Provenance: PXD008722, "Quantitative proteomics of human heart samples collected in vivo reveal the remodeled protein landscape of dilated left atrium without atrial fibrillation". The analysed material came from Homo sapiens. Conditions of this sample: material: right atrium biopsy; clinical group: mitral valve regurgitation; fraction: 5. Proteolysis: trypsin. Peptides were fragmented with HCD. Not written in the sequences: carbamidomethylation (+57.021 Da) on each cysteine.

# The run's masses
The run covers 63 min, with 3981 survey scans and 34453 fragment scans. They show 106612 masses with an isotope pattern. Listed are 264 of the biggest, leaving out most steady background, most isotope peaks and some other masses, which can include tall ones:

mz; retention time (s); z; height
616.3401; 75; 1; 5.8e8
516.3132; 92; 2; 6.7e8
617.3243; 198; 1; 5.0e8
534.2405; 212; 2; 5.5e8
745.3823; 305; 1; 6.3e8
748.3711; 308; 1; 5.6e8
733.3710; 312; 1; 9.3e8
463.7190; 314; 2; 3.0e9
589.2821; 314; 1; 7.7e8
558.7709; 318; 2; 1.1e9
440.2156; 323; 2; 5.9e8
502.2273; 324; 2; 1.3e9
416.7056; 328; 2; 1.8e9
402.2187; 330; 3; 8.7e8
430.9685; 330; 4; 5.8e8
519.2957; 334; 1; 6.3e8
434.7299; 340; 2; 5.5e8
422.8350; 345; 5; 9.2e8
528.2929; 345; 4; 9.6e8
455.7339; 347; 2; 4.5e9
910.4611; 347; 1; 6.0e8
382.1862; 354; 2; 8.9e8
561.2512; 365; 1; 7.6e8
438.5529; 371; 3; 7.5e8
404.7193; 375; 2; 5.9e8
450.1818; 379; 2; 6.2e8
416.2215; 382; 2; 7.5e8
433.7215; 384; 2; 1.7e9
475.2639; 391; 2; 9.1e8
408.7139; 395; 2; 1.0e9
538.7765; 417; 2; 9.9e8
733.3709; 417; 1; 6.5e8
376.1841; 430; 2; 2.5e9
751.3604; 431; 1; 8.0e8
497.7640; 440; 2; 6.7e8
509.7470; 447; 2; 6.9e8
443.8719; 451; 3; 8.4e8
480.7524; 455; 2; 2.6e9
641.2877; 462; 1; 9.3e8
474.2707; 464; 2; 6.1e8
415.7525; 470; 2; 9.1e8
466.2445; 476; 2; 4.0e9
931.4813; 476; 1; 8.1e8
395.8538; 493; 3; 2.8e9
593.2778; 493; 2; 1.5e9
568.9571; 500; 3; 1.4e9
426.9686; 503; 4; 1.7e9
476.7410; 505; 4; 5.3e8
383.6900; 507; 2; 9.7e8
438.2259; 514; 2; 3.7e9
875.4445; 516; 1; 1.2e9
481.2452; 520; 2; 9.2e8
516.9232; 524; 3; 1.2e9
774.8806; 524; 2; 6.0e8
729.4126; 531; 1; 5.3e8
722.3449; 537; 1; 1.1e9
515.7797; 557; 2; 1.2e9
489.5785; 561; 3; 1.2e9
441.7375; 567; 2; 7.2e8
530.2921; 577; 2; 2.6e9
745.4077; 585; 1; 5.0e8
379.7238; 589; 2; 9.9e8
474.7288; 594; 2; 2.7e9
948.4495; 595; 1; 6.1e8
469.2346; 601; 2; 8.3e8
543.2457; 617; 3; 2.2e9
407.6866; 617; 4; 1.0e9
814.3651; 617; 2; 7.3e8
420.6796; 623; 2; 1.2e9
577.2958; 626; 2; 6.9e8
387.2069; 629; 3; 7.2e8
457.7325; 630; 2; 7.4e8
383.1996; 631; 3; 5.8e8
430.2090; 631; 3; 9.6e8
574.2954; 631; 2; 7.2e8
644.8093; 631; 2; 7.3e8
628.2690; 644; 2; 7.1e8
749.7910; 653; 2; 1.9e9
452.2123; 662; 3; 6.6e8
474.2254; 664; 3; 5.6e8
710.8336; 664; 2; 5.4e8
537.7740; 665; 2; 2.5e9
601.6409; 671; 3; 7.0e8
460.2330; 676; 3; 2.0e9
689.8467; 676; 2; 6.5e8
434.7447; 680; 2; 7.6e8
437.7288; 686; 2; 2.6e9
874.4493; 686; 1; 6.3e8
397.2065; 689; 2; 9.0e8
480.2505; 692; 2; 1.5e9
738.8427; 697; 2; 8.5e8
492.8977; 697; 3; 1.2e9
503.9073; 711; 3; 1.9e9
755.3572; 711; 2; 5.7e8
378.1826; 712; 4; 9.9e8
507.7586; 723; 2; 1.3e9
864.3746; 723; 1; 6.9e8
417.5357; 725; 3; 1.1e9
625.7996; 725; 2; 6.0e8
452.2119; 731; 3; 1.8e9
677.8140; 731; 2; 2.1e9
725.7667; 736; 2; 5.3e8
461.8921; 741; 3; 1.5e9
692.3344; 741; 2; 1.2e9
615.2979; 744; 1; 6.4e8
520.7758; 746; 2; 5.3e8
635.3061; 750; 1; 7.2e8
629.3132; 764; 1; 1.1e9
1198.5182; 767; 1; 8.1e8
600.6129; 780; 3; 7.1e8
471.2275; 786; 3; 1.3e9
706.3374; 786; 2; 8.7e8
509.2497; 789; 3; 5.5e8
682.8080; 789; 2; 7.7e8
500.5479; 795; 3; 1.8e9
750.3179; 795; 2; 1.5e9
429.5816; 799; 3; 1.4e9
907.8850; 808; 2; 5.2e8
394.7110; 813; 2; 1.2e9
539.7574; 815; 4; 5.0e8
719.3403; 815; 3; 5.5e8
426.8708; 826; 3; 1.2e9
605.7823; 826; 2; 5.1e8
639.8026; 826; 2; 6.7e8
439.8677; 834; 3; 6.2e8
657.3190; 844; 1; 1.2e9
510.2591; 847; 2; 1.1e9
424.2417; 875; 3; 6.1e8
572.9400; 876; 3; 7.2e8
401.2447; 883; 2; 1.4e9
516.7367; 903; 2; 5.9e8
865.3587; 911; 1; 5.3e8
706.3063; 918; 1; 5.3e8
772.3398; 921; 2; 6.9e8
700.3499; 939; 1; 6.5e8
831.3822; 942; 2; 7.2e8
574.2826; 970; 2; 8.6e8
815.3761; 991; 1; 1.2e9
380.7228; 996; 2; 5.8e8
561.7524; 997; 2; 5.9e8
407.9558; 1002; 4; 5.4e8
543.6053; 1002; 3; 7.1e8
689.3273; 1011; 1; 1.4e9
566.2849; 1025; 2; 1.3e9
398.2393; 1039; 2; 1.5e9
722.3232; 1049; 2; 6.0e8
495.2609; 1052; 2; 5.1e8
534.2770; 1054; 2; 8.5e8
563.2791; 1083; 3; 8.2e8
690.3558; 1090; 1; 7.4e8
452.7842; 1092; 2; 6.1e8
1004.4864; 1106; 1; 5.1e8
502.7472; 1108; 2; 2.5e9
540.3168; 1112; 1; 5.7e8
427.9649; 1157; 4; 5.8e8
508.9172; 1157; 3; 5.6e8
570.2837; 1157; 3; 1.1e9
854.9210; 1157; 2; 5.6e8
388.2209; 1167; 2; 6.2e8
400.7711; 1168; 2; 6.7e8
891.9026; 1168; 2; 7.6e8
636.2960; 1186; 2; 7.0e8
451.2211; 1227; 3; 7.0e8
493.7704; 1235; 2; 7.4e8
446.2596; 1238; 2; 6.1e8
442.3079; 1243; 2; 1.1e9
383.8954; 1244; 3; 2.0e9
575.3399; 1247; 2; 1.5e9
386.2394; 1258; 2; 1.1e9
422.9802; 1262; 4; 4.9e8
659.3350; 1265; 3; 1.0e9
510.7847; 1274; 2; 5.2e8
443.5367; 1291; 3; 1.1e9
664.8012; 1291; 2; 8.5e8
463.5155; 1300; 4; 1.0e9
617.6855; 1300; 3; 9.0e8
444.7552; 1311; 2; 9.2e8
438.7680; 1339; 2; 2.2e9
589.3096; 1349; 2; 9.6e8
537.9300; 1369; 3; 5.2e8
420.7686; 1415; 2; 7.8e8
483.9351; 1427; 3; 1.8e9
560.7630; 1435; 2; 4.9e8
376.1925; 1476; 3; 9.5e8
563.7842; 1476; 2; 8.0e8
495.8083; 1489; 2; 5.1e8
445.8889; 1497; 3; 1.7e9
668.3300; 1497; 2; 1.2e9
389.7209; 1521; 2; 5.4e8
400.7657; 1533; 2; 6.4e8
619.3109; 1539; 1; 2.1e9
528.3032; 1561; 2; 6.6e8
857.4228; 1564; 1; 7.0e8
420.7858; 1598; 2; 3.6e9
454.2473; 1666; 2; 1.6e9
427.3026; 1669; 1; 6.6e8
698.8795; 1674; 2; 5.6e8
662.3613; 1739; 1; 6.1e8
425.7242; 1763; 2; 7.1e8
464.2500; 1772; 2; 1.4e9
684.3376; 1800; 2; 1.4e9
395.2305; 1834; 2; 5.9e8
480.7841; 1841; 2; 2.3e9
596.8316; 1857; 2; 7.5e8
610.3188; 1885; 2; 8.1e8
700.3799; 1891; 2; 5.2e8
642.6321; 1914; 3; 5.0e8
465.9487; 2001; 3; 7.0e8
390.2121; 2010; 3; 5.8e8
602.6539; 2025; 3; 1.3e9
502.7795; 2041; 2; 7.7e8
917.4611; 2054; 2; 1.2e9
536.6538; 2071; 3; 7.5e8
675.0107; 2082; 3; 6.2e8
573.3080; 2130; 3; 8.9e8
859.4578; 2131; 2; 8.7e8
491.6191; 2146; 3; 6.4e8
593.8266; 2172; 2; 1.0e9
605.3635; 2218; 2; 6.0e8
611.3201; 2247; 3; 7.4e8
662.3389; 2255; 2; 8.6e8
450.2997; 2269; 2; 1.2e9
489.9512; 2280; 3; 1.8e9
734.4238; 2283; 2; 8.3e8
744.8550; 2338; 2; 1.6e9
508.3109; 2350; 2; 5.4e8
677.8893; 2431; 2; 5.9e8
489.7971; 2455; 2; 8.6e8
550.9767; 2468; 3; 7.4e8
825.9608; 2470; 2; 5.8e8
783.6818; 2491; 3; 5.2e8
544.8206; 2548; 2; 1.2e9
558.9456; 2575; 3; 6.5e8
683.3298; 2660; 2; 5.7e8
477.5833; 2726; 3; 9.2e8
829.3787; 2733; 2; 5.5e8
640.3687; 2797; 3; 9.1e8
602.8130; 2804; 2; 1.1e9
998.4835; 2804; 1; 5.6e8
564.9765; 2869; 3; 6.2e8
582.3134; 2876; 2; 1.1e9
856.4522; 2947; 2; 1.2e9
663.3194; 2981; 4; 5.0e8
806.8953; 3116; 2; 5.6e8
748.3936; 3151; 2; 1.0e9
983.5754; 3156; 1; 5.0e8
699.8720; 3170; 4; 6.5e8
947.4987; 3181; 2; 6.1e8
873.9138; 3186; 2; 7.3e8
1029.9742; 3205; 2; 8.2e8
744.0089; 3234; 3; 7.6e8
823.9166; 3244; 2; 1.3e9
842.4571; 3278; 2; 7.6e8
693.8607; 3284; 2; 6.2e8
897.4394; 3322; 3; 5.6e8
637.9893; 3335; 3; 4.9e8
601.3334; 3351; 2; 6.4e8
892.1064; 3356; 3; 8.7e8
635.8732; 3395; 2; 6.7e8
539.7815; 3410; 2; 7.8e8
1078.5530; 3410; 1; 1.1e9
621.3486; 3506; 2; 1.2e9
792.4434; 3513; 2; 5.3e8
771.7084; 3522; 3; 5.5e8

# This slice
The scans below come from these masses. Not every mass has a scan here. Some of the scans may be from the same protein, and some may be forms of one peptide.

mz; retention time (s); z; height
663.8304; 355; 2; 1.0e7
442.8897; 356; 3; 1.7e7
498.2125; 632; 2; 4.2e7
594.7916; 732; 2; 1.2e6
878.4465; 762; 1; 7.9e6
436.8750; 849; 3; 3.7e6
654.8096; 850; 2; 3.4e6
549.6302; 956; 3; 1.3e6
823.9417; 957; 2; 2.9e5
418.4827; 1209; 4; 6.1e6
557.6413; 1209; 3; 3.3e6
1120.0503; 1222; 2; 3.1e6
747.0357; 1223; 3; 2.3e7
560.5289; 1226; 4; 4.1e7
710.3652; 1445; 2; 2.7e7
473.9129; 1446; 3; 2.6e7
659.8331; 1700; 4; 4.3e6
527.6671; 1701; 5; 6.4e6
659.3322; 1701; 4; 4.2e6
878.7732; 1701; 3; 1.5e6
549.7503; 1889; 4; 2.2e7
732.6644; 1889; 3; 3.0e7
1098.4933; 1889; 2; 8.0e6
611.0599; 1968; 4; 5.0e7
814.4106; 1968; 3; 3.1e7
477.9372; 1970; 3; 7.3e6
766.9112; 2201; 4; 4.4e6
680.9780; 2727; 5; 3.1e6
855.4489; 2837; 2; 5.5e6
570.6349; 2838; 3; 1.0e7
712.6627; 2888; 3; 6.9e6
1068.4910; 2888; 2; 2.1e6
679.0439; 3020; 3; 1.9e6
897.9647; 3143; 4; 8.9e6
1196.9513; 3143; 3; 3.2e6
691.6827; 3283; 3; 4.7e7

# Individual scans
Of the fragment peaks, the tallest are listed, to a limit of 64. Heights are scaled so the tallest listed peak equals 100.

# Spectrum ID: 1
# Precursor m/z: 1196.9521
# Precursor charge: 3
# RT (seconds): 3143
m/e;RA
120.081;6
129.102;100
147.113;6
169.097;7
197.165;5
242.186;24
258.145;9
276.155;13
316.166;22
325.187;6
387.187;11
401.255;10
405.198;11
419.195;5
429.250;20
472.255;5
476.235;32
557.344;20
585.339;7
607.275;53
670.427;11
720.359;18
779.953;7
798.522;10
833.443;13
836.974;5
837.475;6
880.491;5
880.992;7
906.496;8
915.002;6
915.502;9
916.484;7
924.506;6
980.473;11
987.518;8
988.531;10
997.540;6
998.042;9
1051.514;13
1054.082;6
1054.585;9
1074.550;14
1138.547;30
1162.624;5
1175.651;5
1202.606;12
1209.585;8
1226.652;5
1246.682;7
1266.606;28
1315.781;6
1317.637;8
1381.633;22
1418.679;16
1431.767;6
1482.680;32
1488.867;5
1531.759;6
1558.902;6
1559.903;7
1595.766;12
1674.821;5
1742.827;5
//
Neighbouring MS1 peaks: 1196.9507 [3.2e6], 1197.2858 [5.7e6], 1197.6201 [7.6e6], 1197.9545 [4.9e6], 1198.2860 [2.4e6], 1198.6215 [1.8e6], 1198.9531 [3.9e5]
Assignment: LKPAFIKPYGTVTAANSSFLTDGASAM[Oxidation]LIMAEEK
How sure: very high
Fragment assignments: 120.08: imm(F); 129.10: y1-H2O; 147.11: y1; 169.10: int(PA); 242.19: b2; 258.15: y2-H2O; 276.16: y2; 316.17: int(PAF); 387.19: y3-H2O; 405.20: y3; 419.20: int(PYGT); 429.25: int(PAFI); 476.24: y4; 557.34: b5; 607.28: y5; 670.43: b6; 720.36: y6; 779.95: b15++; 798.52: b7; 833.44: y7; 836.97: b16++; 837.48: b16++ 13C; 880.49: b17++; 880.99: b17++ 13C; 915.00: b18-H2O++; 915.50: b18-H2O++ 13C; 916.48: y8-CH4SO; 980.47: y8; 987.52: y9-CH4SO; 988.53: b19-H2O++; 997.54: b19++; 998.04: b19++ 13C; 1051.51: y9; 1054.08: b20++; 1054.59: b20++ 13C; 1074.55: y10-CH4SO; 1138.55: y10; 1202.61: y12-CH4SO; 1209.59: y11; 1266.61: y12; 1315.78: b12; 1317.64: y13-CH4SO; 1381.63: y13; 1418.68: y14-CH4SO; 1482.68: y14; 1531.76: y15-CH4SO; 1558.90: b15; 1559.90: b15 13C; 1595.77: y15; 1742.83: y16

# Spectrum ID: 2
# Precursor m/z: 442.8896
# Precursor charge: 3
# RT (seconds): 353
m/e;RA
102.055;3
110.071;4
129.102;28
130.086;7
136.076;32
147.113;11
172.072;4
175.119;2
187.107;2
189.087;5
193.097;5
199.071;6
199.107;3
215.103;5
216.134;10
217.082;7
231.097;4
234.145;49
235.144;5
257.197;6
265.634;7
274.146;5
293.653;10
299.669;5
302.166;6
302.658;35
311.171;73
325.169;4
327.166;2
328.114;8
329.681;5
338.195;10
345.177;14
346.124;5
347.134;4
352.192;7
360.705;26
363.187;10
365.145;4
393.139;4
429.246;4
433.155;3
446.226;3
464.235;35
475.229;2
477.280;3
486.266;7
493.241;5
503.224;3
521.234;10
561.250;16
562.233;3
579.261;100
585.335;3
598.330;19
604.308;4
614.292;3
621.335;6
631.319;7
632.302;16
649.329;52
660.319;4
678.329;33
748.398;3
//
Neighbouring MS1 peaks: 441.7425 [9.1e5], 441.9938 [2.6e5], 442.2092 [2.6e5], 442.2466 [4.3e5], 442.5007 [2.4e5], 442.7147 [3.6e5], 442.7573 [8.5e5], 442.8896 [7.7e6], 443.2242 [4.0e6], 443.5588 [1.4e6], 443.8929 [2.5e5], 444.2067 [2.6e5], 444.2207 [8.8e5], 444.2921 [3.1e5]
Assignment: KKGDGYVDTESK
How sure: very high
Fragment assignments: 102.06: imm(E); 129.10: b2++; 130.09: y1-NH3; 136.08: imm(Y); 147.11: y1; 187.11: int(VD-CO); 189.09: int(DT-CO); 199.07: int(DT-H2O); 215.10: int(VD); 216.13: y2-H2O; 217.08: int(DT); 231.10: int(TE); 234.15: y2; 257.20: b2; 325.17: b6++; 328.11: int(DTE-H2O); 345.18: y3-H2O; 346.12: int(DTE); 363.19: y3; 393.14: int(GDGY); 429.25: b4; 433.16: int(DTES); 446.23: y4-H2O; 464.24: y4; 486.27: b5; 561.25: y5-H2O; 562.23: y5-NH3; 579.26: y5; 621.34: a6; 631.32: b6-H2O; 632.30: b6-NH3; 649.33: b6; 660.32: y6-H2O; 678.33: y6; 748.40: b7

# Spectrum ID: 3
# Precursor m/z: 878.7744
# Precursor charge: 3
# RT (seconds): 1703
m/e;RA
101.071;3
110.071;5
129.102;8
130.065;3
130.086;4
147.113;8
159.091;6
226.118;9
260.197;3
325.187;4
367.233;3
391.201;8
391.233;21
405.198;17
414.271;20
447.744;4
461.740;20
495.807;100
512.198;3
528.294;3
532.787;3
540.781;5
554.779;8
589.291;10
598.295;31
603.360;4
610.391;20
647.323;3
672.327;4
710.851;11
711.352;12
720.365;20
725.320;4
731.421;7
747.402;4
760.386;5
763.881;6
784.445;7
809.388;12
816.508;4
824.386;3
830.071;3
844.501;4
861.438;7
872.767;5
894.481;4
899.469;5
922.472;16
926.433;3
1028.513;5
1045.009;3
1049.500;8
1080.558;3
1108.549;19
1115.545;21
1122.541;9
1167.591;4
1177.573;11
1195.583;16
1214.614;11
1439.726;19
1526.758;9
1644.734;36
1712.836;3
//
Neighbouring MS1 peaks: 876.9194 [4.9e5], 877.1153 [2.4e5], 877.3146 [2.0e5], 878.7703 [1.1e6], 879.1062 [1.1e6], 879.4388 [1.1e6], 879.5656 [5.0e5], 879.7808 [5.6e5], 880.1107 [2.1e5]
Assignment: IDRGETHLWSPQVSEDGKAHPFK
How sure: very high
Fragment assignments: 101.07: imm(Q); 110.07: imm(H); 129.10: y1-H2O; 130.09: y1-NH3; 147.11: y1; 159.09: imm(W); 226.12: int(PQ); 325.19: int(PQV); 391.23: y3; 405.20: b7++; 461.74: b8++; 528.29: y4; 554.78: b9++; 589.29: b10-H2O++; 598.30: b10++; 672.33: b6; 710.85: b12++; 711.35: b12++ 13C; 720.37: y13++; 760.39: b13++; 763.88: y14++; 784.45: y7; 809.39: b7; 872.77: precursor-H2O+++; 894.48: a8; 899.47: y8; 922.47: b8; 1028.51: y9; 1045.01: b19-H2O++; 1080.56: a9; 1108.55: b9; 1115.55: y10; 1122.54: b20++; 1167.59: a10; 1177.57: b10-H2O; 1195.58: b10; 1214.61: y11; 1439.73: y13; 1526.76: y14; 1712.84: y15

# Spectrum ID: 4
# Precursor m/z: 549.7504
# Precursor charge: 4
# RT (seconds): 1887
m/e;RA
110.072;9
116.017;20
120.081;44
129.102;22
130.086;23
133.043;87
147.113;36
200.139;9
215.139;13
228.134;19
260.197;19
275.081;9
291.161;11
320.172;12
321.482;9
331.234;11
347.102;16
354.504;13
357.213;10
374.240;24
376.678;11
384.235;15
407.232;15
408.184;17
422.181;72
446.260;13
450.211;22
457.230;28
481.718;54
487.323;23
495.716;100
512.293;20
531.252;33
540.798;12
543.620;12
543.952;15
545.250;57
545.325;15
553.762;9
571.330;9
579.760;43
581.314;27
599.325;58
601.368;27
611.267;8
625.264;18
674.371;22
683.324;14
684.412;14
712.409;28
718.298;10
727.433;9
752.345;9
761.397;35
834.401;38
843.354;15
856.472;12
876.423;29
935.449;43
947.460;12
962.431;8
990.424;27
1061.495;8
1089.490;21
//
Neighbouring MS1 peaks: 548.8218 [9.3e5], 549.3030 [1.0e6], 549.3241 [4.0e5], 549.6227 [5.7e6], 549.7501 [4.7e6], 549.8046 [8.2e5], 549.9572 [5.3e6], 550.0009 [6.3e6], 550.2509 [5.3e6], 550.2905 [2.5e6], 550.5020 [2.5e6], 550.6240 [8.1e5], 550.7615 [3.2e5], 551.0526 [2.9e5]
Assignment: YRHPECFVCADCNLNLK
How sure: very high
Fragment assignments: 110.07: imm(H); 120.08: imm(F); 129.10: y1-H2O; 130.09: y1-NH3; 133.04: imm(C(cam)); 147.11: y1; 200.14: int(NL-CO); 228.13: int(NL); 260.20: y2; 275.08: int(CN); 320.17: b2; 347.10: int(CAD); 357.21: y3-NH3; 374.24: y3; 422.18: b6++; 457.23: b3; 487.32: y4; 495.72: b7++; 545.25: b8++; 601.37: y5; 625.26: b9++; 683.32: b5; 718.30: b11++; 761.40: y6; 843.35: b6; 876.42: y7; 947.46: y8; 962.43: a7; 990.42: b7; 1061.50: a8; 1089.49: b8

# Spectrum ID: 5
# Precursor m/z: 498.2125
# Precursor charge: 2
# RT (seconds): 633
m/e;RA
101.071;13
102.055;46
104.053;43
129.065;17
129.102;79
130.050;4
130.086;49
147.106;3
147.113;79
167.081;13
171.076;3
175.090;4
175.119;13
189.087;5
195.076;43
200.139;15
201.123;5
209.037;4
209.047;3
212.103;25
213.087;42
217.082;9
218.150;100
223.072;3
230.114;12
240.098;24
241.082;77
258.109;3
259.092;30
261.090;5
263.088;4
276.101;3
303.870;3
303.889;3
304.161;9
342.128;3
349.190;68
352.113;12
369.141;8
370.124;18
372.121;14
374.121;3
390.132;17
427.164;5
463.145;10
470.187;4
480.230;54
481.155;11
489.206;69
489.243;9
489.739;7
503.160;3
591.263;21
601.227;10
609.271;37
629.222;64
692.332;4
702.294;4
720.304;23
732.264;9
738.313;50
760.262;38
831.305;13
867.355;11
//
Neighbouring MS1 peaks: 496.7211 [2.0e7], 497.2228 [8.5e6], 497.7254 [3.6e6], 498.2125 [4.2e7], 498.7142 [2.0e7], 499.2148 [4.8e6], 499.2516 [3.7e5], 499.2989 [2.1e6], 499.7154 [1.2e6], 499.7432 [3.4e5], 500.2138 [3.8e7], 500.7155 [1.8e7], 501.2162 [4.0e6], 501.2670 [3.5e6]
Assignment: QEEEMMAK
How sure: very high
Fragment assignments: 101.07: a1; 102.06: imm(E); 104.05: imm(M); 129.10: y1-H2O; 130.09: y1-NH3; 147.11: y1; 200.14: y2-H2O; 201.12: y2-NH3; 218.15: y2; 230.11: a2; 240.10: b2-H2O; 241.08: b2-NH3; 258.11: b2; 259.09: int(EE); 261.09: int(EM); 263.09: int(MM); 349.19: y3; 369.14: b3-H2O; 370.12: b3-NH3; 372.12: int(EEM-H2O); 390.13: int(EEM); 480.23: y4; 489.21: precursor-H2O++; 591.26: y5-H2O; 609.27: y5; 629.22: b5-H2O; 720.30: y6-H2O; 738.31: y6; 760.26: b6-H2O; 831.31: b7-H2O; 867.36: y7

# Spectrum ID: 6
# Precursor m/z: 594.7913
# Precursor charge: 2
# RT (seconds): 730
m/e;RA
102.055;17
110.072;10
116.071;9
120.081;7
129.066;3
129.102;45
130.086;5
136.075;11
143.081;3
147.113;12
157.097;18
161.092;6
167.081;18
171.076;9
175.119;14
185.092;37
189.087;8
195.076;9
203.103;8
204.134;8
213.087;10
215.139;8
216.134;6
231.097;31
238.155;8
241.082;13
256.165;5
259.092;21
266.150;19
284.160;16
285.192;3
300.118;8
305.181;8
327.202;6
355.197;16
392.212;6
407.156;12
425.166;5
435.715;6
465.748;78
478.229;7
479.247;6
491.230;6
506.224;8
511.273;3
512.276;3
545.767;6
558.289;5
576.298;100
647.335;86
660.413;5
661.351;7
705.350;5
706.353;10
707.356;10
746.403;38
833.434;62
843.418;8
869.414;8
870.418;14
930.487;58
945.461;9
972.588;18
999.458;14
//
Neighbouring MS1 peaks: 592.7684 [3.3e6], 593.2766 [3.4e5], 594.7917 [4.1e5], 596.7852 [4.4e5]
Assignment: EEPSVAPSSTGK
How sure: very high
Fragment assignments: 102.06: a1; 129.10: y1-H2O; 130.09: y1-NH3; 147.11: y1; 157.10: int(PS-CO); 161.09: int(ST-CO); 167.08: int(PS-H2O); 171.08: int(ST-H2O); 185.09: int(PS); 189.09: int(ST); 204.13: y2; 231.10: a2; 241.08: b2-H2O; 259.09: b2; 266.15: int(PSV-H2O); 284.16: int(PSV); 305.18: y3; 355.20: int(PSVA); 392.21: y4; 425.17: b4-H2O; 465.75: y10++; 479.25: y5; 558.29: y6-H2O; 576.30: y6; 647.34: y7; 746.40: y8; 833.43: y9; 930.49: y10

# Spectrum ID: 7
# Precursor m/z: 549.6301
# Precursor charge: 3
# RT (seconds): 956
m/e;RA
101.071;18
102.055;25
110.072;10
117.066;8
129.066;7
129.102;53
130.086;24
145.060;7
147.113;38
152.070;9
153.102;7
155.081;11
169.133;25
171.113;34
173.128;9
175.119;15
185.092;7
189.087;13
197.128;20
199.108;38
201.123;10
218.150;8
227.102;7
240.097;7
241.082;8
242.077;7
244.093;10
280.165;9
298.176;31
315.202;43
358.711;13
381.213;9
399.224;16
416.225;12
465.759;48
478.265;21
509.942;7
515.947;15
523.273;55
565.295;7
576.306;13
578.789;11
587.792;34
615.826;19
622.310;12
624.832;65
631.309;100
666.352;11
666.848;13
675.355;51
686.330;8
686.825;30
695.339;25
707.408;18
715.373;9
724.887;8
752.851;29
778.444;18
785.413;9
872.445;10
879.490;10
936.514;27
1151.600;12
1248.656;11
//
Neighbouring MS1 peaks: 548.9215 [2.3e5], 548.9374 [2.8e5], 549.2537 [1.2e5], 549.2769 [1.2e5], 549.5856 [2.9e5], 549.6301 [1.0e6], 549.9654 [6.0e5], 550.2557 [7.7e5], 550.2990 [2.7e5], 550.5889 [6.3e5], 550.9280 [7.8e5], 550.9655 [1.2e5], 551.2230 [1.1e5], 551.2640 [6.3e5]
Assignment: TPVTPSQGTATKYPAK
How sure: very high
Fragment assignments: 101.07: imm(Q); 129.10: y1-H2O; 130.09: y1-NH3; 147.11: y1; 169.13: int(PV-CO); 171.11: a2; 185.09: int(PS); 197.13: int(PV); 199.11: b2; 201.12: y2-NH3; 218.15: y2; 280.17: b3-H2O; 298.18: b3; 315.20: y3; 381.21: b4-H2O; 399.22: b4; 478.27: y4; 515.95: y15+++; 565.30: b6-H2O; 576.31: y11++; 615.83: y12-H2O++; 624.83: y12++; 666.35: y13-H2O++; 666.85: b13++; 675.36: y13++; 707.41: y6; 715.37: b14++; 724.89: y14++; 778.44: y7; 879.49: y8; 936.51: y9; 1151.60: y11; 1248.66: y12

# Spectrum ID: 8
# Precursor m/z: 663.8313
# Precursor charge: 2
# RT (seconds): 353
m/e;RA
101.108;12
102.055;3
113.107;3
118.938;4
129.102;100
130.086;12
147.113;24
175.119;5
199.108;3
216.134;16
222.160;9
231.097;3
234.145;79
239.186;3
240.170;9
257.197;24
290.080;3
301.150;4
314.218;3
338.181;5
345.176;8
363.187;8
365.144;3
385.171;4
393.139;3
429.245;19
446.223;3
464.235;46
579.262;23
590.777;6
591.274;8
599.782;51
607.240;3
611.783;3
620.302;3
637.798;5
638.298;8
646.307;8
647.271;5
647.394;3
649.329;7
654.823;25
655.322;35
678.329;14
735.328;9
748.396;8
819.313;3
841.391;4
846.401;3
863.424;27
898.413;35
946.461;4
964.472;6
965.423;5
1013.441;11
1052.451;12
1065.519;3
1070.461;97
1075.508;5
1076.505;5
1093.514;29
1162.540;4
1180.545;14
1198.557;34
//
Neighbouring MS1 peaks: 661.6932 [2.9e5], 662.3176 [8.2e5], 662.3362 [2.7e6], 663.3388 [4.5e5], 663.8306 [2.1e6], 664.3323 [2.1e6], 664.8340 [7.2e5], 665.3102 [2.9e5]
Same neutral mass as scan 2, in a different charge state and at about the same time. Recurring here: scan 2's b6, b7, y1, y2, y3, y4, y5 and y6.
Assignment: KKGDGYVDTESK
How sure: very high
Fragment assignments: 101.11: a1; 102.06: imm(E); 129.10: y1-H2O; 130.09: y1-NH3; 147.11: y1; 216.13: y2-H2O; 231.10: int(TE); 234.15: y2; 239.19: b2-H2O; 240.17: b2-NH3; 257.20: b2; 301.15: int(KGD); 314.22: b3; 345.18: y3-H2O; 363.19: y3; 393.14: int(GDGY); 429.25: b4; 446.22: y4-H2O; 464.24: y4; 579.26: y5; 590.78: b11++; 591.27: y11-NH3++; 599.78: y11++; 649.33: b6; 654.82: precursor-H2O++; 655.32: precursor-NH3++; 678.33: y6; 748.40: b7; 841.39: y7; 846.40: b8-NH3; 863.42: b8; 898.41: y8; 946.46: b9-H2O; 964.47: b9; 1013.44: y9; 1052.45: y10-H2O; 1065.52: a10; 1070.46: y10; 1075.51: b10-H2O; 1076.51: b10-H2O 13C; 1093.51: b10; 1162.54: b11-H2O; 1180.55: b11; 1198.56: y11

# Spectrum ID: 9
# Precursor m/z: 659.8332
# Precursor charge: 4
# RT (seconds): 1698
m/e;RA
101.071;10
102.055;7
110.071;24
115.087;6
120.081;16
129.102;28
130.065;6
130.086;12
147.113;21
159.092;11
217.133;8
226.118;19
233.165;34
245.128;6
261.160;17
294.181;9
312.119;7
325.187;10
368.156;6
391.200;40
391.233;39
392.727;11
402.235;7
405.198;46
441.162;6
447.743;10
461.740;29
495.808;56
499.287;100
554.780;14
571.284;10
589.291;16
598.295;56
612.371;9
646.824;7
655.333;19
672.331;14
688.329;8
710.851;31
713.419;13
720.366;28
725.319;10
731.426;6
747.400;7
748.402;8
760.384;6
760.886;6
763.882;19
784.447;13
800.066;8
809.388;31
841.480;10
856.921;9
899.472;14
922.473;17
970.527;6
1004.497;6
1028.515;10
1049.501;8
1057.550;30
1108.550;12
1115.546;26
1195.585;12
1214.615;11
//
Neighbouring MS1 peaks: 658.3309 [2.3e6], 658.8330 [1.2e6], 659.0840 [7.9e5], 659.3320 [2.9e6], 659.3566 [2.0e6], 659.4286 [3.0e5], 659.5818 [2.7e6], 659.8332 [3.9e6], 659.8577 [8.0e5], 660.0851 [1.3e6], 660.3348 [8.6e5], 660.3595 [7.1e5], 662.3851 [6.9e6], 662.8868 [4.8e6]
Assignment: IDRGETHLWSPQVSEDGKAHPFK via the M+2 peak
How sure: very high
Fragment assignments: 101.07: imm(Q); 102.06: imm(E); 110.07: imm(H); 120.08: imm(F); 129.10: y1-H2O; 130.09: y1-NH3; 147.11: y1; 159.09: imm(W); 217.13: int(PF-CO); 226.12: int(PQ); 245.13: int(PF); 294.18: y2; 325.19: int(PQV); 368.16: int(ETH); 391.23: y3; 392.73: y7++; 405.20: b7++; 461.74: b8++; 554.78: b9++; 571.28: b5; 589.29: b10-H2O++; 598.30: b10++; 646.82: b11++; 672.33: b6; 710.85: b12++; 720.37: y13++; 760.38: b13++; 760.89: b13++ 13C; 763.88: y14++; 784.45: y7; 809.39: b7; 856.92: y15++; 899.47: y8; 922.47: b8; 1028.52: y9; 1108.55: b9; 1115.55: y10; 1195.59: b10; 1214.62: y11

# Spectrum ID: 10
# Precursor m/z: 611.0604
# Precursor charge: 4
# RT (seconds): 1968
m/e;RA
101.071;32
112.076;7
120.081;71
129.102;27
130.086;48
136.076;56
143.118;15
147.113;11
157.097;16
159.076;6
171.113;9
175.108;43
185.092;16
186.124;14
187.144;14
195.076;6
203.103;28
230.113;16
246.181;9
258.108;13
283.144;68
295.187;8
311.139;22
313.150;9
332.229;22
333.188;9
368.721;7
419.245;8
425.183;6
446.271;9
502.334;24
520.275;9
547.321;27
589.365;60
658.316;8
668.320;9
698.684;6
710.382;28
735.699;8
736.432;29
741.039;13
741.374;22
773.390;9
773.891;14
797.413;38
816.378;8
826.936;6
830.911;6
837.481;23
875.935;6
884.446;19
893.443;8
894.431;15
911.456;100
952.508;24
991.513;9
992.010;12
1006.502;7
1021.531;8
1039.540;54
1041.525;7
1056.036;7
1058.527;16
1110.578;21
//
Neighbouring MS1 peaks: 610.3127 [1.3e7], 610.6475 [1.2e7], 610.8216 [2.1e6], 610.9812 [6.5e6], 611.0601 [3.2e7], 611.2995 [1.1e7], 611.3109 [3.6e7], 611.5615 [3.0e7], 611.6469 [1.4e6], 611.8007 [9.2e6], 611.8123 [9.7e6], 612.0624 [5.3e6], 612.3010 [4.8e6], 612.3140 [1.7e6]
Assignment: TTQETIDKTANQASDTFSGIGKK
How sure: very high
Fragment assignments: 101.07: imm(Q); 120.08: imm(F); 129.10: y1-H2O; 130.09: y1-NH3; 143.12: int(GI-CO); 147.11: y1; 159.08: int(AS); 171.11: int(GI); 175.11: a2; 185.09: b2-H2O; 186.12: int(GK); 203.10: b2; 230.11: int(TQ); 258.11: int(QE); 295.19: y6++; 313.15: b3-H2O; 332.23: y3; 368.72: y7++; 419.25: y8++; 502.33: y5; 520.28: y10++; 589.37: y6; 736.43: y7; 826.94: y16++; 837.48: y8; 875.94: y17-NH3++; 884.45: y17++; 952.51: y9; 991.51: y19++; 992.01: y19++ 13C; 1021.53: y10-H2O; 1039.54: y10; 1056.04: y20++; 1110.58: y11

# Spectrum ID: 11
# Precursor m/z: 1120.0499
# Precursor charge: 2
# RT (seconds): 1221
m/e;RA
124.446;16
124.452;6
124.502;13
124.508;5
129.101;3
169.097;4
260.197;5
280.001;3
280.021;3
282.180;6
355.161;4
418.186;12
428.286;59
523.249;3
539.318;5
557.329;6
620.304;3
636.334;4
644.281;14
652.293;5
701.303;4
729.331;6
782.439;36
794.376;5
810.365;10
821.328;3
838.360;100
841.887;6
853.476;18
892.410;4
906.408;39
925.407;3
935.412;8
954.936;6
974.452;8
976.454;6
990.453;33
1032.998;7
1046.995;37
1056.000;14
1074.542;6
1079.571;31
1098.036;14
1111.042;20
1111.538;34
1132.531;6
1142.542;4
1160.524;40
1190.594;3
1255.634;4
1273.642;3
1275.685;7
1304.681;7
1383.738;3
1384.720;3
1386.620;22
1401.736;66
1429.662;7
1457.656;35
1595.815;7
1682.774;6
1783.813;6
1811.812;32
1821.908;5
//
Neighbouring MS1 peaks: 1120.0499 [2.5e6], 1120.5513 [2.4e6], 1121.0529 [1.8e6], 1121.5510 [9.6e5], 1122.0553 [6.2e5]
Assignment: TCRPEGHPPQPEAPQEPALK
How sure: very high
Fragment assignments: 129.10: y1-H2O; 169.10: int(AP); 260.20: y2; 282.18: int(PAL); 355.16: int(QPE); 418.19: b3; 428.29: y4; 523.25: int(PQPEA); 539.32: y5-H2O; 557.33: y5; 620.30: int(PPQPEA); 636.33: int(PQEPAL); 644.28: b5; 652.29: int(PEAPQE); 701.30: b6; 729.33: b13++; 782.44: y7; 810.37: a7; 821.33: b7-NH3; 838.36: b7; 841.89: b15++; 853.48: y8; 906.41: b16++; 935.41: b8; 954.94: b17++; 990.45: b18++; 1047.00: b19++; 1079.57: y10; 1111.04: precursor-H2O++; 1111.54: precursor-NH3++; 1132.53: a10; 1160.52: b10; 1190.59: y11-NH3; 1304.68: y12; 1384.72: y13-NH3; 1386.62: b12; 1401.74: y13; 1429.66: a13; 1457.66: b13; 1595.82: y15; 1682.77: b15; 1783.81: a16; 1811.81: b16; 1821.91: y17

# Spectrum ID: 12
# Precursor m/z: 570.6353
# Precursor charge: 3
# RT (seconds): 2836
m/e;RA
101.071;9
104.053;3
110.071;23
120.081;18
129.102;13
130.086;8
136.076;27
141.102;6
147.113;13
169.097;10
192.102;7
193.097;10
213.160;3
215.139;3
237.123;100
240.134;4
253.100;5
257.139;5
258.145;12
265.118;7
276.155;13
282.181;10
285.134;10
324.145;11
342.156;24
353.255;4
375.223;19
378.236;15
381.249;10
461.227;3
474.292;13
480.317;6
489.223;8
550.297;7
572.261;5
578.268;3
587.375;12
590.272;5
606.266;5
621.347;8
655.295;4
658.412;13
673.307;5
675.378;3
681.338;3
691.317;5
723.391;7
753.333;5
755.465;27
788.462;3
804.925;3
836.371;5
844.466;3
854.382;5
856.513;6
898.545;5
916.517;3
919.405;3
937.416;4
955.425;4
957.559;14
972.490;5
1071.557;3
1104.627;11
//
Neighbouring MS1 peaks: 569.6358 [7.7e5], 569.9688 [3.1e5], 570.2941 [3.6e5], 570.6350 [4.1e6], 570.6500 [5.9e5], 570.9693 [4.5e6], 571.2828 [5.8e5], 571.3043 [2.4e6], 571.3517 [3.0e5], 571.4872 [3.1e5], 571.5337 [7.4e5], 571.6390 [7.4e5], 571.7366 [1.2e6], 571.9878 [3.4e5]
Assignment: TYGFHFTTPALVVEK
How sure: very high
Fragment assignments: 110.07: imm(H); 120.08: imm(F); 129.10: y1-H2O; 130.09: y1-NH3; 136.08: imm(Y); 141.10: int(PA-CO); 147.11: y1; 169.10: int(PA); 213.16: int(LV); 237.12: a2; 257.14: int(FH-CO); 258.15: y2-H2O; 265.12: b2; 276.16: y2; 282.18: int(PAL); 285.13: int(FH); 342.16: int(GFH); 375.22: y3; 378.24: y7++; 381.25: int(PALV); 474.29: y4; 480.32: int(PALVV); 489.22: int(GFHF); 578.27: a5; 587.38: y5; 606.27: b5; 621.35: y11++; 658.41: y6; 723.39: y13++; 753.33: b6; 755.47: y7; 804.93: y14++; 836.37: b7-H2O; 854.38: b7; 856.51: y8; 937.42: b8-H2O; 955.43: b8; 957.56: y9; 1104.63: y10

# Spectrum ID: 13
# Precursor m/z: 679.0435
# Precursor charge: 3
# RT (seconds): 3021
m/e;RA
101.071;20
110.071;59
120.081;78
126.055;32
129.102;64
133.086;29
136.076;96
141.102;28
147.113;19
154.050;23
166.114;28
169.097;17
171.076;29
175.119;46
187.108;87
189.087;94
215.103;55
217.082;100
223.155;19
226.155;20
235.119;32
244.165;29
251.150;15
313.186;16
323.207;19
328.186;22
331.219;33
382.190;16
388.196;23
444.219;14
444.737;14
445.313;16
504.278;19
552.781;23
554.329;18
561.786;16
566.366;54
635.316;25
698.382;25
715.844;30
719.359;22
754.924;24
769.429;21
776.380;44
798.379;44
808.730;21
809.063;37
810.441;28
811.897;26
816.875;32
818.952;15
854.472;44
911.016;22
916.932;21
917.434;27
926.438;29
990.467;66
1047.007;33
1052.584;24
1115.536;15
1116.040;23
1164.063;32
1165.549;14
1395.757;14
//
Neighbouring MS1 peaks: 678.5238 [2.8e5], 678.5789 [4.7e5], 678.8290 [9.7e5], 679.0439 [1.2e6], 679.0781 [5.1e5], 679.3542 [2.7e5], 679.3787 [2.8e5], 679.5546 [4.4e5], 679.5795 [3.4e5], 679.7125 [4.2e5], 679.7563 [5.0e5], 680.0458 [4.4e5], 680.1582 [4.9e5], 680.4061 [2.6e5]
Assignment: DVLAQITELHQNLDGLKK
How sure: high
Fragment assignments: 101.07: imm(Q); 110.07: imm(H); 129.10: y1-H2O; 147.11: y1; 187.11: a2; 215.10: b2; 313.19: int(LAQ); 328.19: b3; 445.31: y4; 698.38: y12++; 754.92: y13++; 810.44: y14-NH3++; 818.95: y14++; 854.47: y15++; 911.02: y16++; 1052.58: y9; 1395.76: y12

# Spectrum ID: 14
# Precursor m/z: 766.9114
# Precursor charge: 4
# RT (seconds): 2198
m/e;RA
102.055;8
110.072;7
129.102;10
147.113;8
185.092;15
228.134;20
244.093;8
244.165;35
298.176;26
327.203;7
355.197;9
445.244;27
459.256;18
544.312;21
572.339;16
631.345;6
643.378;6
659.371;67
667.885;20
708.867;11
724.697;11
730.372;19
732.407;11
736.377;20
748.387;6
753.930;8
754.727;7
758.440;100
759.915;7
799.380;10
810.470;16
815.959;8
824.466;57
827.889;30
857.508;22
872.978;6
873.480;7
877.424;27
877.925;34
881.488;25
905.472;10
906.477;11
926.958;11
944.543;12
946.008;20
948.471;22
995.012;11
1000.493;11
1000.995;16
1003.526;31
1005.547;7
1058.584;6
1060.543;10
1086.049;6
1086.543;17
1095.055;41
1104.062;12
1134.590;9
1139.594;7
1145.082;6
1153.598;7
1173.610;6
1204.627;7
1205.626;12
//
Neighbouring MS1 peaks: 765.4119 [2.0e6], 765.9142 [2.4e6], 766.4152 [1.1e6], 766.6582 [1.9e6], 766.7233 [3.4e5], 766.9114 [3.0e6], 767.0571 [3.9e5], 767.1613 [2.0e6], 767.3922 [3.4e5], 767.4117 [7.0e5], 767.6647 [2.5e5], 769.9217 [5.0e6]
Assignment: QKNRPNRLIVDEAINEDNSVVSLSQPK via the M+1 peak
How sure: very high
Fragment assignments: 102.06: imm(E); 129.10: y1-H2O; 147.11: y1; 228.13: int(IN); 244.09: int(NE); 244.17: y2; 355.20: y3-NH3; 459.26: y4; 572.34: y5; 659.37: y6; 667.89: b11++; 732.41: b12++; 736.38: b19+++; 758.44: y7; 815.96: b14-NH3++; 824.47: b14++; 857.51: y8; 872.98: b15-NH3++; 873.48: b15-NH3++ 13C; 881.49: b15++; 944.54: y9; 946.01: b16++; 995.01: b17-NH3++; 1003.53: b17++; 1058.58: y10; 1060.54: b18++; 1095.06: b19-H2O++; 1104.06: b19++; 1145.08: b20-NH3++; 1153.60: b20++; 1173.61: y11

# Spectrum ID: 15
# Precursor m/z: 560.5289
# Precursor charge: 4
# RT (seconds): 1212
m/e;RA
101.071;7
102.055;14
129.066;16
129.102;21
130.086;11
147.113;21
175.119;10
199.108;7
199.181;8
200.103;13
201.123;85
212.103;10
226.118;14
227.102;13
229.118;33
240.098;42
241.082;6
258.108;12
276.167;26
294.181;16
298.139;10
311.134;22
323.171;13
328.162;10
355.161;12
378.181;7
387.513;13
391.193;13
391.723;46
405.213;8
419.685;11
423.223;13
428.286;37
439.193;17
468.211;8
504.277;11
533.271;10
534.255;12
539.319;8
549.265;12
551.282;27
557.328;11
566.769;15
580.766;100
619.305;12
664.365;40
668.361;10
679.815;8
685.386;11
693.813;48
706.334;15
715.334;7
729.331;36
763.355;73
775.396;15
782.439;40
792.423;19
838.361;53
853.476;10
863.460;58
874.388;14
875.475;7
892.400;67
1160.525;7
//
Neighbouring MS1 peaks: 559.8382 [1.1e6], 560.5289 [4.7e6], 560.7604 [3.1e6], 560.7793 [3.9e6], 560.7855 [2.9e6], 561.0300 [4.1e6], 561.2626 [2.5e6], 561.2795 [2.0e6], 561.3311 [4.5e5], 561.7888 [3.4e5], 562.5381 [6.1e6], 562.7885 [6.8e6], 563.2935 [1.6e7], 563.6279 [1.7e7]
Same neutral mass as scan 11, at another charge and at about the same time. The peaks in common include scan 11's b7, b10, b13++, y4, y5, y7 and y8.
Assignment: TCRPEGHPPQPEAPQEPALK
How sure: high
Fragment assignments: 101.07: imm(Q); 102.06: imm(E); 129.10: y1-H2O; 130.09: y1-NH3; 147.11: y1; 298.14: int(PEA); 323.17: int(PPQ); 355.16: int(QPE); 387.51: b10+++; 391.72: y7++; 419.69: b7++; 428.29: y4; 468.21: b8++; 539.32: y5-H2O; 549.27: int(PPQPE); 557.33: y5; 580.77: b10++; 668.36: y6-NH3; 685.39: y6; 693.81: b12++; 729.33: b13++; 782.44: y7; 838.36: b7; 853.48: y8; 1160.53: b10

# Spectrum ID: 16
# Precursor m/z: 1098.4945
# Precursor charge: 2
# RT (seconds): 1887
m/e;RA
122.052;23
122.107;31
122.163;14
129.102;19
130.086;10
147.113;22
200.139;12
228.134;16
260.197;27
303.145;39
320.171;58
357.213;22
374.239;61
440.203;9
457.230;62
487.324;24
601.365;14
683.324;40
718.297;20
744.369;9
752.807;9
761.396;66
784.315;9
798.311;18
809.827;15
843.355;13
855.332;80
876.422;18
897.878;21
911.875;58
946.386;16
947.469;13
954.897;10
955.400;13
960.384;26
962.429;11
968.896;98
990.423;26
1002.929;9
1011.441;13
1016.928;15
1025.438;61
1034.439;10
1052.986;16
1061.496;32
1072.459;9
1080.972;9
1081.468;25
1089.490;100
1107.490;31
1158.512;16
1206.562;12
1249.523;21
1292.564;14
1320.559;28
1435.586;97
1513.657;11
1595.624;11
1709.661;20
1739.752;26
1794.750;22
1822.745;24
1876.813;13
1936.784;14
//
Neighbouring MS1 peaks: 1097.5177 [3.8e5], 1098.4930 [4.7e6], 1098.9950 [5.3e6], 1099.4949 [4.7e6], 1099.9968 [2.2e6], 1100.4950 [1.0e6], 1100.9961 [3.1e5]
The same neutral mass as scan 4, in a different charge state and at about the same time. Shared peaks include that scan's y1, y2, y3, y4, y5, y6, y7 and y8.
Assignment: YRHPECFVCADCNLNLK
How sure: very high
Fragment assignments: 129.10: y1-H2O; 130.09: y1-NH3; 147.11: y1; 200.14: int(NL-CO); 228.13: int(NL); 260.20: y2; 303.15: b2-NH3; 320.17: b2; 357.21: y3-NH3; 374.24: y3; 440.20: b3-NH3; 457.23: b3; 487.32: y4; 601.37: y5; 683.32: b5; 718.30: b11++; 744.37: y6-NH3; 761.40: y6; 798.31: b12++; 843.36: b6; 855.33: b13++; 876.42: y7; 911.88: b14++; 947.47: y8; 960.38: b15-NH3++; 962.43: a7; 968.90: b15++; 990.42: b7; 1016.93: b16-NH3++; 1025.44: b16++; 1061.50: a8; 1072.46: b8-NH3; 1089.49: b8; 1107.49: y9; 1206.56: y10; 1249.52: b9; 1292.56: a10; 1320.56: b10; 1435.59: b11; 1513.66: y12; 1595.62: b12; 1709.66: b13; 1739.75: y14; 1794.75: a14; 1822.75: b14; 1876.81: y15; 1936.78: b15

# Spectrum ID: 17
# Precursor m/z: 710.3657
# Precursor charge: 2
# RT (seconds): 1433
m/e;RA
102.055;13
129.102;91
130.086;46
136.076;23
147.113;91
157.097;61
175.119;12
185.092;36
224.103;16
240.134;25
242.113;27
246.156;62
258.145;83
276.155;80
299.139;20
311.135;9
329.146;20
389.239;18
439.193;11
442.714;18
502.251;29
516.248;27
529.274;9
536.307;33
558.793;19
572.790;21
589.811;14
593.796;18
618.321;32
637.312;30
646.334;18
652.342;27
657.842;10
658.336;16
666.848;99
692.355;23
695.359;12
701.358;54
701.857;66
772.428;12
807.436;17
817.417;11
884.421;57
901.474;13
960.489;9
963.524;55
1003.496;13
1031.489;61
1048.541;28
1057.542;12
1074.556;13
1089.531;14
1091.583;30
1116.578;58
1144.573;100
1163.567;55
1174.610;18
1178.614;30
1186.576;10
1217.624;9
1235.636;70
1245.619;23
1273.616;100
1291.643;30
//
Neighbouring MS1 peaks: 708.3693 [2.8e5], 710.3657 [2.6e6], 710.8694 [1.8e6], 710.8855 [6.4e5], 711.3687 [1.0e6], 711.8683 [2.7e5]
Assignment: SPGSQGVRDFIEK
How sure: very high
Fragment assignments: 102.06: imm(E); 129.10: y1-H2O; 130.09: y1-NH3; 147.11: y1; 157.10: a2; 185.09: b2; 224.10: b3-H2O; 242.11: b3; 258.15: y2-H2O; 276.16: y2; 311.14: b4-H2O; 329.15: b4; 389.24: y3; 439.19: b5-H2O; 442.71: b9++; 516.25: b10++; 536.31: y4; 572.79: b11++; 589.81: y10++; 618.32: y11++; 637.31: b12++; 657.84: y12-H2O++; 658.34: y12-NH3++; 666.85: y12++; 701.36: precursor-H2O++; 701.86: precursor-NH3++; 807.44: y6; 884.42: b9; 963.52: y8; 1003.50: a10; 1031.49: b10; 1074.56: y9-NH3; 1091.58: y9; 1116.58: a11; 1144.57: b11; 1178.61: y10; 1217.62: y11-H2O; 1235.64: y11; 1245.62: a12; 1273.62: b12

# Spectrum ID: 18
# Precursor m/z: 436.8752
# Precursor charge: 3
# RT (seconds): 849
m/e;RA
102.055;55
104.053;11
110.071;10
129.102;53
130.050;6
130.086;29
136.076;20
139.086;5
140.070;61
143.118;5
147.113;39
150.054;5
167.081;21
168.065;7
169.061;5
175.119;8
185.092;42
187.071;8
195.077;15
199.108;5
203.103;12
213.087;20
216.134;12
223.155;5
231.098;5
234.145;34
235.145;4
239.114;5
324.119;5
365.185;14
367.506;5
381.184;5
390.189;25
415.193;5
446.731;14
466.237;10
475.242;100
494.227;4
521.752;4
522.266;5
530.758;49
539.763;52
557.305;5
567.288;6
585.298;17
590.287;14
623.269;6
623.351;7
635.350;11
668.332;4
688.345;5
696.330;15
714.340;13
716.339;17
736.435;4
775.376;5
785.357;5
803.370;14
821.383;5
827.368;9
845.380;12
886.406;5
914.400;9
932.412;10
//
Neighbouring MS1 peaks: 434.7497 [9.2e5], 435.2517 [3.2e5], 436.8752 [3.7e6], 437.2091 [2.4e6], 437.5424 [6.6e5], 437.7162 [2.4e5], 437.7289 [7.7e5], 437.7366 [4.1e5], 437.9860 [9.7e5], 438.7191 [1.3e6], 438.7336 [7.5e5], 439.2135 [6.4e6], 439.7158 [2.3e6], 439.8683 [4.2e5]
Assignment: ETEGLRQ[Deamidated]EMSK
How sure: very high
Fragment assignments: 102.06: a1; 104.05: imm(M); 129.10: y1-H2O; 130.09: y1-NH3; 147.11: y1; 169.06: int(EG-H2O); 187.07: int(EG); 203.10: a2; 213.09: b2-H2O; 216.13: y2-H2O; 231.10: b2; 234.15: y2; 365.19: y3; 381.18: y6-H2O++; 390.19: y6++; 415.19: int(RQ[Deamidated]E); 446.73: y7++; 466.24: y8-H2O++; 475.24: y8++; 494.23: y4; 530.76: y9-H2O++; 539.76: y9++; 590.29: y10++; 623.27: y5; 668.33: b6-H2O

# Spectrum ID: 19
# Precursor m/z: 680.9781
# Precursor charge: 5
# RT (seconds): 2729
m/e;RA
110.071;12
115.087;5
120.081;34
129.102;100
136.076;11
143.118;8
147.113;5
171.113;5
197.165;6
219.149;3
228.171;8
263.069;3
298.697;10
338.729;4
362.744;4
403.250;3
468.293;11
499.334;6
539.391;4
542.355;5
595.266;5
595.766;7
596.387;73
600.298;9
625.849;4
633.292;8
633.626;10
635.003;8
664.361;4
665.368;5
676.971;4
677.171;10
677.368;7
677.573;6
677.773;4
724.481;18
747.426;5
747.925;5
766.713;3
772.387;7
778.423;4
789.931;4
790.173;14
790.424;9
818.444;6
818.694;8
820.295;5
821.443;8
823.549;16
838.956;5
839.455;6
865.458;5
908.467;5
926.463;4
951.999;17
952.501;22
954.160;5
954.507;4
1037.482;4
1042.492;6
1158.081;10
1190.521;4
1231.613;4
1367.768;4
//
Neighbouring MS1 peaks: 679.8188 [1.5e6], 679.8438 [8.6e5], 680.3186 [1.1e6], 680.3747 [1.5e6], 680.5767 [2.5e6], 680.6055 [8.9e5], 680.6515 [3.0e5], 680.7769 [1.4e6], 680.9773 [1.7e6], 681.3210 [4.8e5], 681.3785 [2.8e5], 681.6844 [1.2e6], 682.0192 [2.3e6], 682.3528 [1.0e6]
Assignment: KIAILHENFTTVKPEDAYEDFIVKPPVRK via the M+3 peak
How sure: very high
Fragment assignments: 110.07: imm(H); 120.08: imm(F); 129.10: y1-H2O; 136.08: imm(Y); 147.11: y1; 228.17: int(VK); 298.70: y5++; 338.73: b6++; 362.74: y6++; 403.25: b7++; 499.33: y4; 539.39: b5; 542.36: y9++; 596.39: y5; 625.85: b11-H2O++; 635.00: y16+++; 676.97: precursor-NH3^5; 677.17: precursor-NH3^5 13C; 677.37: precursor-NH3^5 13C2; 677.57: precursor-NH3^5 13C3; 724.48: y6; 772.39: b20+++; 823.55: y7; 838.96: y14++; 839.46: y14++ 13C; 952.00: y16++; 952.50: y16++ 13C; 954.51: b17++; 1158.08: b20++; 1231.61: b21++; 1367.77: b12

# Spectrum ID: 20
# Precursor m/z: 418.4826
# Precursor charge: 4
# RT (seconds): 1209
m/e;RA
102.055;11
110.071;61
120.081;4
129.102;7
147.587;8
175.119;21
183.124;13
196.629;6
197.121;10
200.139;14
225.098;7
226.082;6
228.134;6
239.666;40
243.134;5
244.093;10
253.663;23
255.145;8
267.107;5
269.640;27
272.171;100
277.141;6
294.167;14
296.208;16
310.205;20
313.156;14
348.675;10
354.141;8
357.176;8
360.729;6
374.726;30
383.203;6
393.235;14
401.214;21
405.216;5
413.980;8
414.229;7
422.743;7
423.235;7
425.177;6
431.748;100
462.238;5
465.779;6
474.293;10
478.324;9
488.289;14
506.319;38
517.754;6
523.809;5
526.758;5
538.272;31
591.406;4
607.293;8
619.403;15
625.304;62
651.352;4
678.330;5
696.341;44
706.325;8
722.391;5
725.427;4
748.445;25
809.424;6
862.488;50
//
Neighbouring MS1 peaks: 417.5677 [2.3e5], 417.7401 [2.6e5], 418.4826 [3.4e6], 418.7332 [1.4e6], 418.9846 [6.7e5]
Assignment: HRVILENIASHEPR
How sure: very high
Fragment assignments: 102.06: imm(E); 110.07: imm(H); 147.59: b2++; 175.12: y1; 197.12: b3++; 200.14: int(NI-CO); 225.10: int(SH); 226.08: int(EN-H2O); 228.13: int(NI); 243.13: int(LE); 244.09: int(EN); 253.66: b4++; 255.15: y2-NH3; 267.11: int(HE); 269.64: y4++; 272.17: y2; 277.14: b2-NH3; 294.17: b2; 310.21: b5++; 313.16: y5++; 348.68: y6++; 354.14: int(SHE); 357.18: int(LEN); 374.73: b6++; 383.20: y3-H2O; 393.24: b3; 401.21: y3; 405.22: y7++; 413.98: precursor-H2O++++; 414.23: precursor-NH3++++; 422.74: b7-H2O++; 423.24: b7-NH3++; 425.18: int(ASHE); 431.75: b7++; 462.24: y8++; 478.32: a4; 488.29: b8++; 506.32: b4; 517.75: y9-H2O++; 523.81: b9++; 526.76: y9++; 538.27: y4; 591.41: a5; 607.29: y5-H2O; 619.40: b5; 625.30: y5; 678.33: y6-H2O; 696.34: y6; 748.45: b6; 809.42: y7; 862.49: b7

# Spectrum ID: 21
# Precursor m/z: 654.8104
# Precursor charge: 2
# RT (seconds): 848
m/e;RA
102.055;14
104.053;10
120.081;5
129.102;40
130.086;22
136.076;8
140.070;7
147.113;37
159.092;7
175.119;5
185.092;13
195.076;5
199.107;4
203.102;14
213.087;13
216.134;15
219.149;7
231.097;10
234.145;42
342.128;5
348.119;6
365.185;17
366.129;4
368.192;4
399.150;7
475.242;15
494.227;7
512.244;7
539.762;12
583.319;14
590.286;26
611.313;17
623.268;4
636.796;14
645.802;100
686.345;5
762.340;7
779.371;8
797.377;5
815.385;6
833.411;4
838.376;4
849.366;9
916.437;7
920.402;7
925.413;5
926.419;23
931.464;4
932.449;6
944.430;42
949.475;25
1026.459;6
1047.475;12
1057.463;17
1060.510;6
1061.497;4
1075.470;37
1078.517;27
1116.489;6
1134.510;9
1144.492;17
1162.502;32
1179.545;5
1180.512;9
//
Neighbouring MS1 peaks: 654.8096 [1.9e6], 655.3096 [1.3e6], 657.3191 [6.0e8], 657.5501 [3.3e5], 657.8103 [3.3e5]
Same neutral mass as scan 18, in a different charge state and at about the same time. Shared peaks include that scan's y1, y2, y3, y4, y5, y8++, y9++ and y10++.
Assignment: ETEGLRQ[Deamidated]EMSK
How sure: very high
Fragment assignments: 102.06: a1; 104.05: imm(M); 129.10: y1-H2O; 130.09: y1-NH3; 147.11: y1; 203.10: a2; 213.09: b2-H2O; 216.13: y2-H2O; 231.10: b2; 234.15: y2; 342.13: b3-H2O; 348.12: int(EMS); 365.19: y3; 399.15: b4-H2O; 475.24: y8++; 494.23: y4; 539.76: y9++; 590.29: y10++; 623.27: y5; 645.80: precursor-H2O++; 686.35: b6; 762.34: y6-NH3; 779.37: y6; 797.38: b7-H2O; 815.39: b7; 916.44: a8; 926.42: b8-H2O; 931.46: y8-H2O; 932.45: y8-NH3; 944.43: b8; 949.48: y8; 1047.48: a9; 1057.46: b9-H2O; 1060.51: y9-H2O; 1061.50: y9-NH3; 1075.47: b9; 1078.52: y9; 1134.51: a10; 1144.49: b10-H2O; 1162.50: b10

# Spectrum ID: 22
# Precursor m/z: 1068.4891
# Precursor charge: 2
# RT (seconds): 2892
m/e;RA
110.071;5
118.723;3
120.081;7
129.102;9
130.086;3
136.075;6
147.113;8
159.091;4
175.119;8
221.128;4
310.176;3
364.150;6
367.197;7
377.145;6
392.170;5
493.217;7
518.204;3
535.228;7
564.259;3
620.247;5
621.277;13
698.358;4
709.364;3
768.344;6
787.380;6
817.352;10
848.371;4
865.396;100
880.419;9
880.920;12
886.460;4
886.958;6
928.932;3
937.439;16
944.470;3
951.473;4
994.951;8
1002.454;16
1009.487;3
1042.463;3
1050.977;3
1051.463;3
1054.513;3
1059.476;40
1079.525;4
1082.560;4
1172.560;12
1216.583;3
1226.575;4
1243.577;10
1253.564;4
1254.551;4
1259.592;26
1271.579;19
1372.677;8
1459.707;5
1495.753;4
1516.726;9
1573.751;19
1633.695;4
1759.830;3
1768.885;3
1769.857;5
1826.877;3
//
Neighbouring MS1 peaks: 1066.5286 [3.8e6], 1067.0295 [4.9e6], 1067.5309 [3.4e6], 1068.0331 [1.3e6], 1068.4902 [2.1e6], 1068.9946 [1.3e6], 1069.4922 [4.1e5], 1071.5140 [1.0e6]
Assignment: FN[Deamidated]NWGGSLSLGHPFGATGCR
How sure: high
Fragment assignments: 110.07: imm(H); 120.08: imm(F); 159.09: imm(W); 175.12: y1; 377.15: b3; 392.17: y3; 493.22: y4; 564.26: y5; 620.25: b5; 621.28: y6; 768.34: y7; 787.38: y16++; 848.37: y8-NH3; 865.40: y8; 880.42: y17++; 880.92: y17++ 13C; 928.93: y18-NH3++; 937.44: y18++; 994.95: y19++; 1002.45: y9; 1059.48: y10; 1172.56: y11; 1243.58: a12; 1253.56: b12-H2O; 1254.55: b12-NH3; 1259.59: y12; 1271.58: b12; 1372.68: y13; 1459.71: y14; 1516.73: y15; 1573.75: y16; 1759.83: y17

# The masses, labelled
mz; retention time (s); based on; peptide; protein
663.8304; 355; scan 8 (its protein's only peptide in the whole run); KKGDGYVDTESK; SELENOW (rests on one peptide)
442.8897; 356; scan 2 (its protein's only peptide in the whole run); KKGDGYVDTESK; SELENOW (rests on one peptide)
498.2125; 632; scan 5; QEEEMMAK; MYH9
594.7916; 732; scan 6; EEPSVAPSSTGK; NDUFAF2
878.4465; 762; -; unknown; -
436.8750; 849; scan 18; ETEGLRQ[Deamidated]EMSK; APOA1
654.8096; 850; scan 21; ETEGLRQ[Deamidated]EMSK; APOA1
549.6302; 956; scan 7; TPVTPSQGTATKYPAK; STK33
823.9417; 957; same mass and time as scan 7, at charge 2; TPVTPSQGTATKYPAK; STK33
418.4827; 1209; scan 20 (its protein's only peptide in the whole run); HRVILENIASHEPR; SPTA1 (rests on one peptide)
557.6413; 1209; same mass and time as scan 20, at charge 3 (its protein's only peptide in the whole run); HRVILENIASHEPR; SPTA1 (rests on one peptide)
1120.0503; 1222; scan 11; TCRPEGHPPQPEAPQEPALK; FBLN2
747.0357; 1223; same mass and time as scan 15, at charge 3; TCRPEGHPPQPEAPQEPALK; FBLN2
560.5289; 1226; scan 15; TCRPEGHPPQPEAPQEPALK; FBLN2
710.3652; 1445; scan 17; SPGSQGVRDFIEK; NDUFA2
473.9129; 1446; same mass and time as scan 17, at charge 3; SPGSQGVRDFIEK; NDUFA2
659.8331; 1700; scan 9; IDRGETHLWSPQVSEDGKAHPFK via the M+2 peak; PDLIM3 (or a close relative)
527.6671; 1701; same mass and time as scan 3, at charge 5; IDRGETHLWSPQVSEDGKAHPFK; PDLIM3 (or a close relative)
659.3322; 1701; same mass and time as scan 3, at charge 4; IDRGETHLWSPQVSEDGKAHPFK; PDLIM3 (or a close relative)
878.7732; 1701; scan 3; IDRGETHLWSPQVSEDGKAHPFK; PDLIM3 (or a close relative)
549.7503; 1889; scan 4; YRHPECFVCADCNLNLK; PDLIM3 (or a close relative)
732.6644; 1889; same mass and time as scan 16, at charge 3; YRHPECFVCADCNLNLK; PDLIM3 (or a close relative)
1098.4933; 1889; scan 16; YRHPECFVCADCNLNLK; PDLIM3 (or a close relative)
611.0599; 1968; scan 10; TTQETIDKTANQASDTFSGIGKK; ADIRF
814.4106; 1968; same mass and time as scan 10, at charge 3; TTQETIDKTANQASDTFSGIGKK; ADIRF
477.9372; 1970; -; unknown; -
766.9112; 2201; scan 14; QKNRPNRLIVDEAINEDNSVVSLSQPK via the M+1 peak; VCP
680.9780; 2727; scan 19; KIAILHENFTTVKPEDAYEDFIVKPPVRK via the M+3 peak; DYNC1LI2
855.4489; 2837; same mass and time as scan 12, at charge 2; TYGFHFTTPALVVEK; DYNC1LI2
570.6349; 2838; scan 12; TYGFHFTTPALVVEK; DYNC1LI2
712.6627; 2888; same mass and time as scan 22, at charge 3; FN[Deamidated]NWGGSLSLGHPFGATGCR; HADHB
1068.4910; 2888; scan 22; FN[Deamidated]NWGGSLSLGHPFGATGCR; HADHB
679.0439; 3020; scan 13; DVLAQITELHQNLDGLKK; LAMA2
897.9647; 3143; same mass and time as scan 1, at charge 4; LKPAFIKPYGTVTAANSSFLTDGASAM[Oxidation]LIMAEEK; HADHB
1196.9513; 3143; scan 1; LKPAFIKPYGTVTAANSSFLTDGASAM[Oxidation]LIMAEEK; HADHB
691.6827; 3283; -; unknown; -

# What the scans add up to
- Scans 1 and 22: 2 peptides of Trifunctional enzyme subunit beta, mitochondrial (HADHB, P55084). These scans cover residues 292-325 and 417-436 of its 474 residues.
- Scans 3, 4, 9 and 16: 2 peptides of Isoform 2 of PDZ and LIM domain protein 3 (PDLIM3, Q53GG5-2). These scans cover residues 80-102 and 264-280 of its 316 residues. Each could also come from a close relative.
- Scans 12 and 19: 2 peptides of Cytoplasmic dynein 1 light intermediate chain 2 (DYNC1LI2, O43237). These scans cover residues 291-305 and 319-347 of its 492 residues.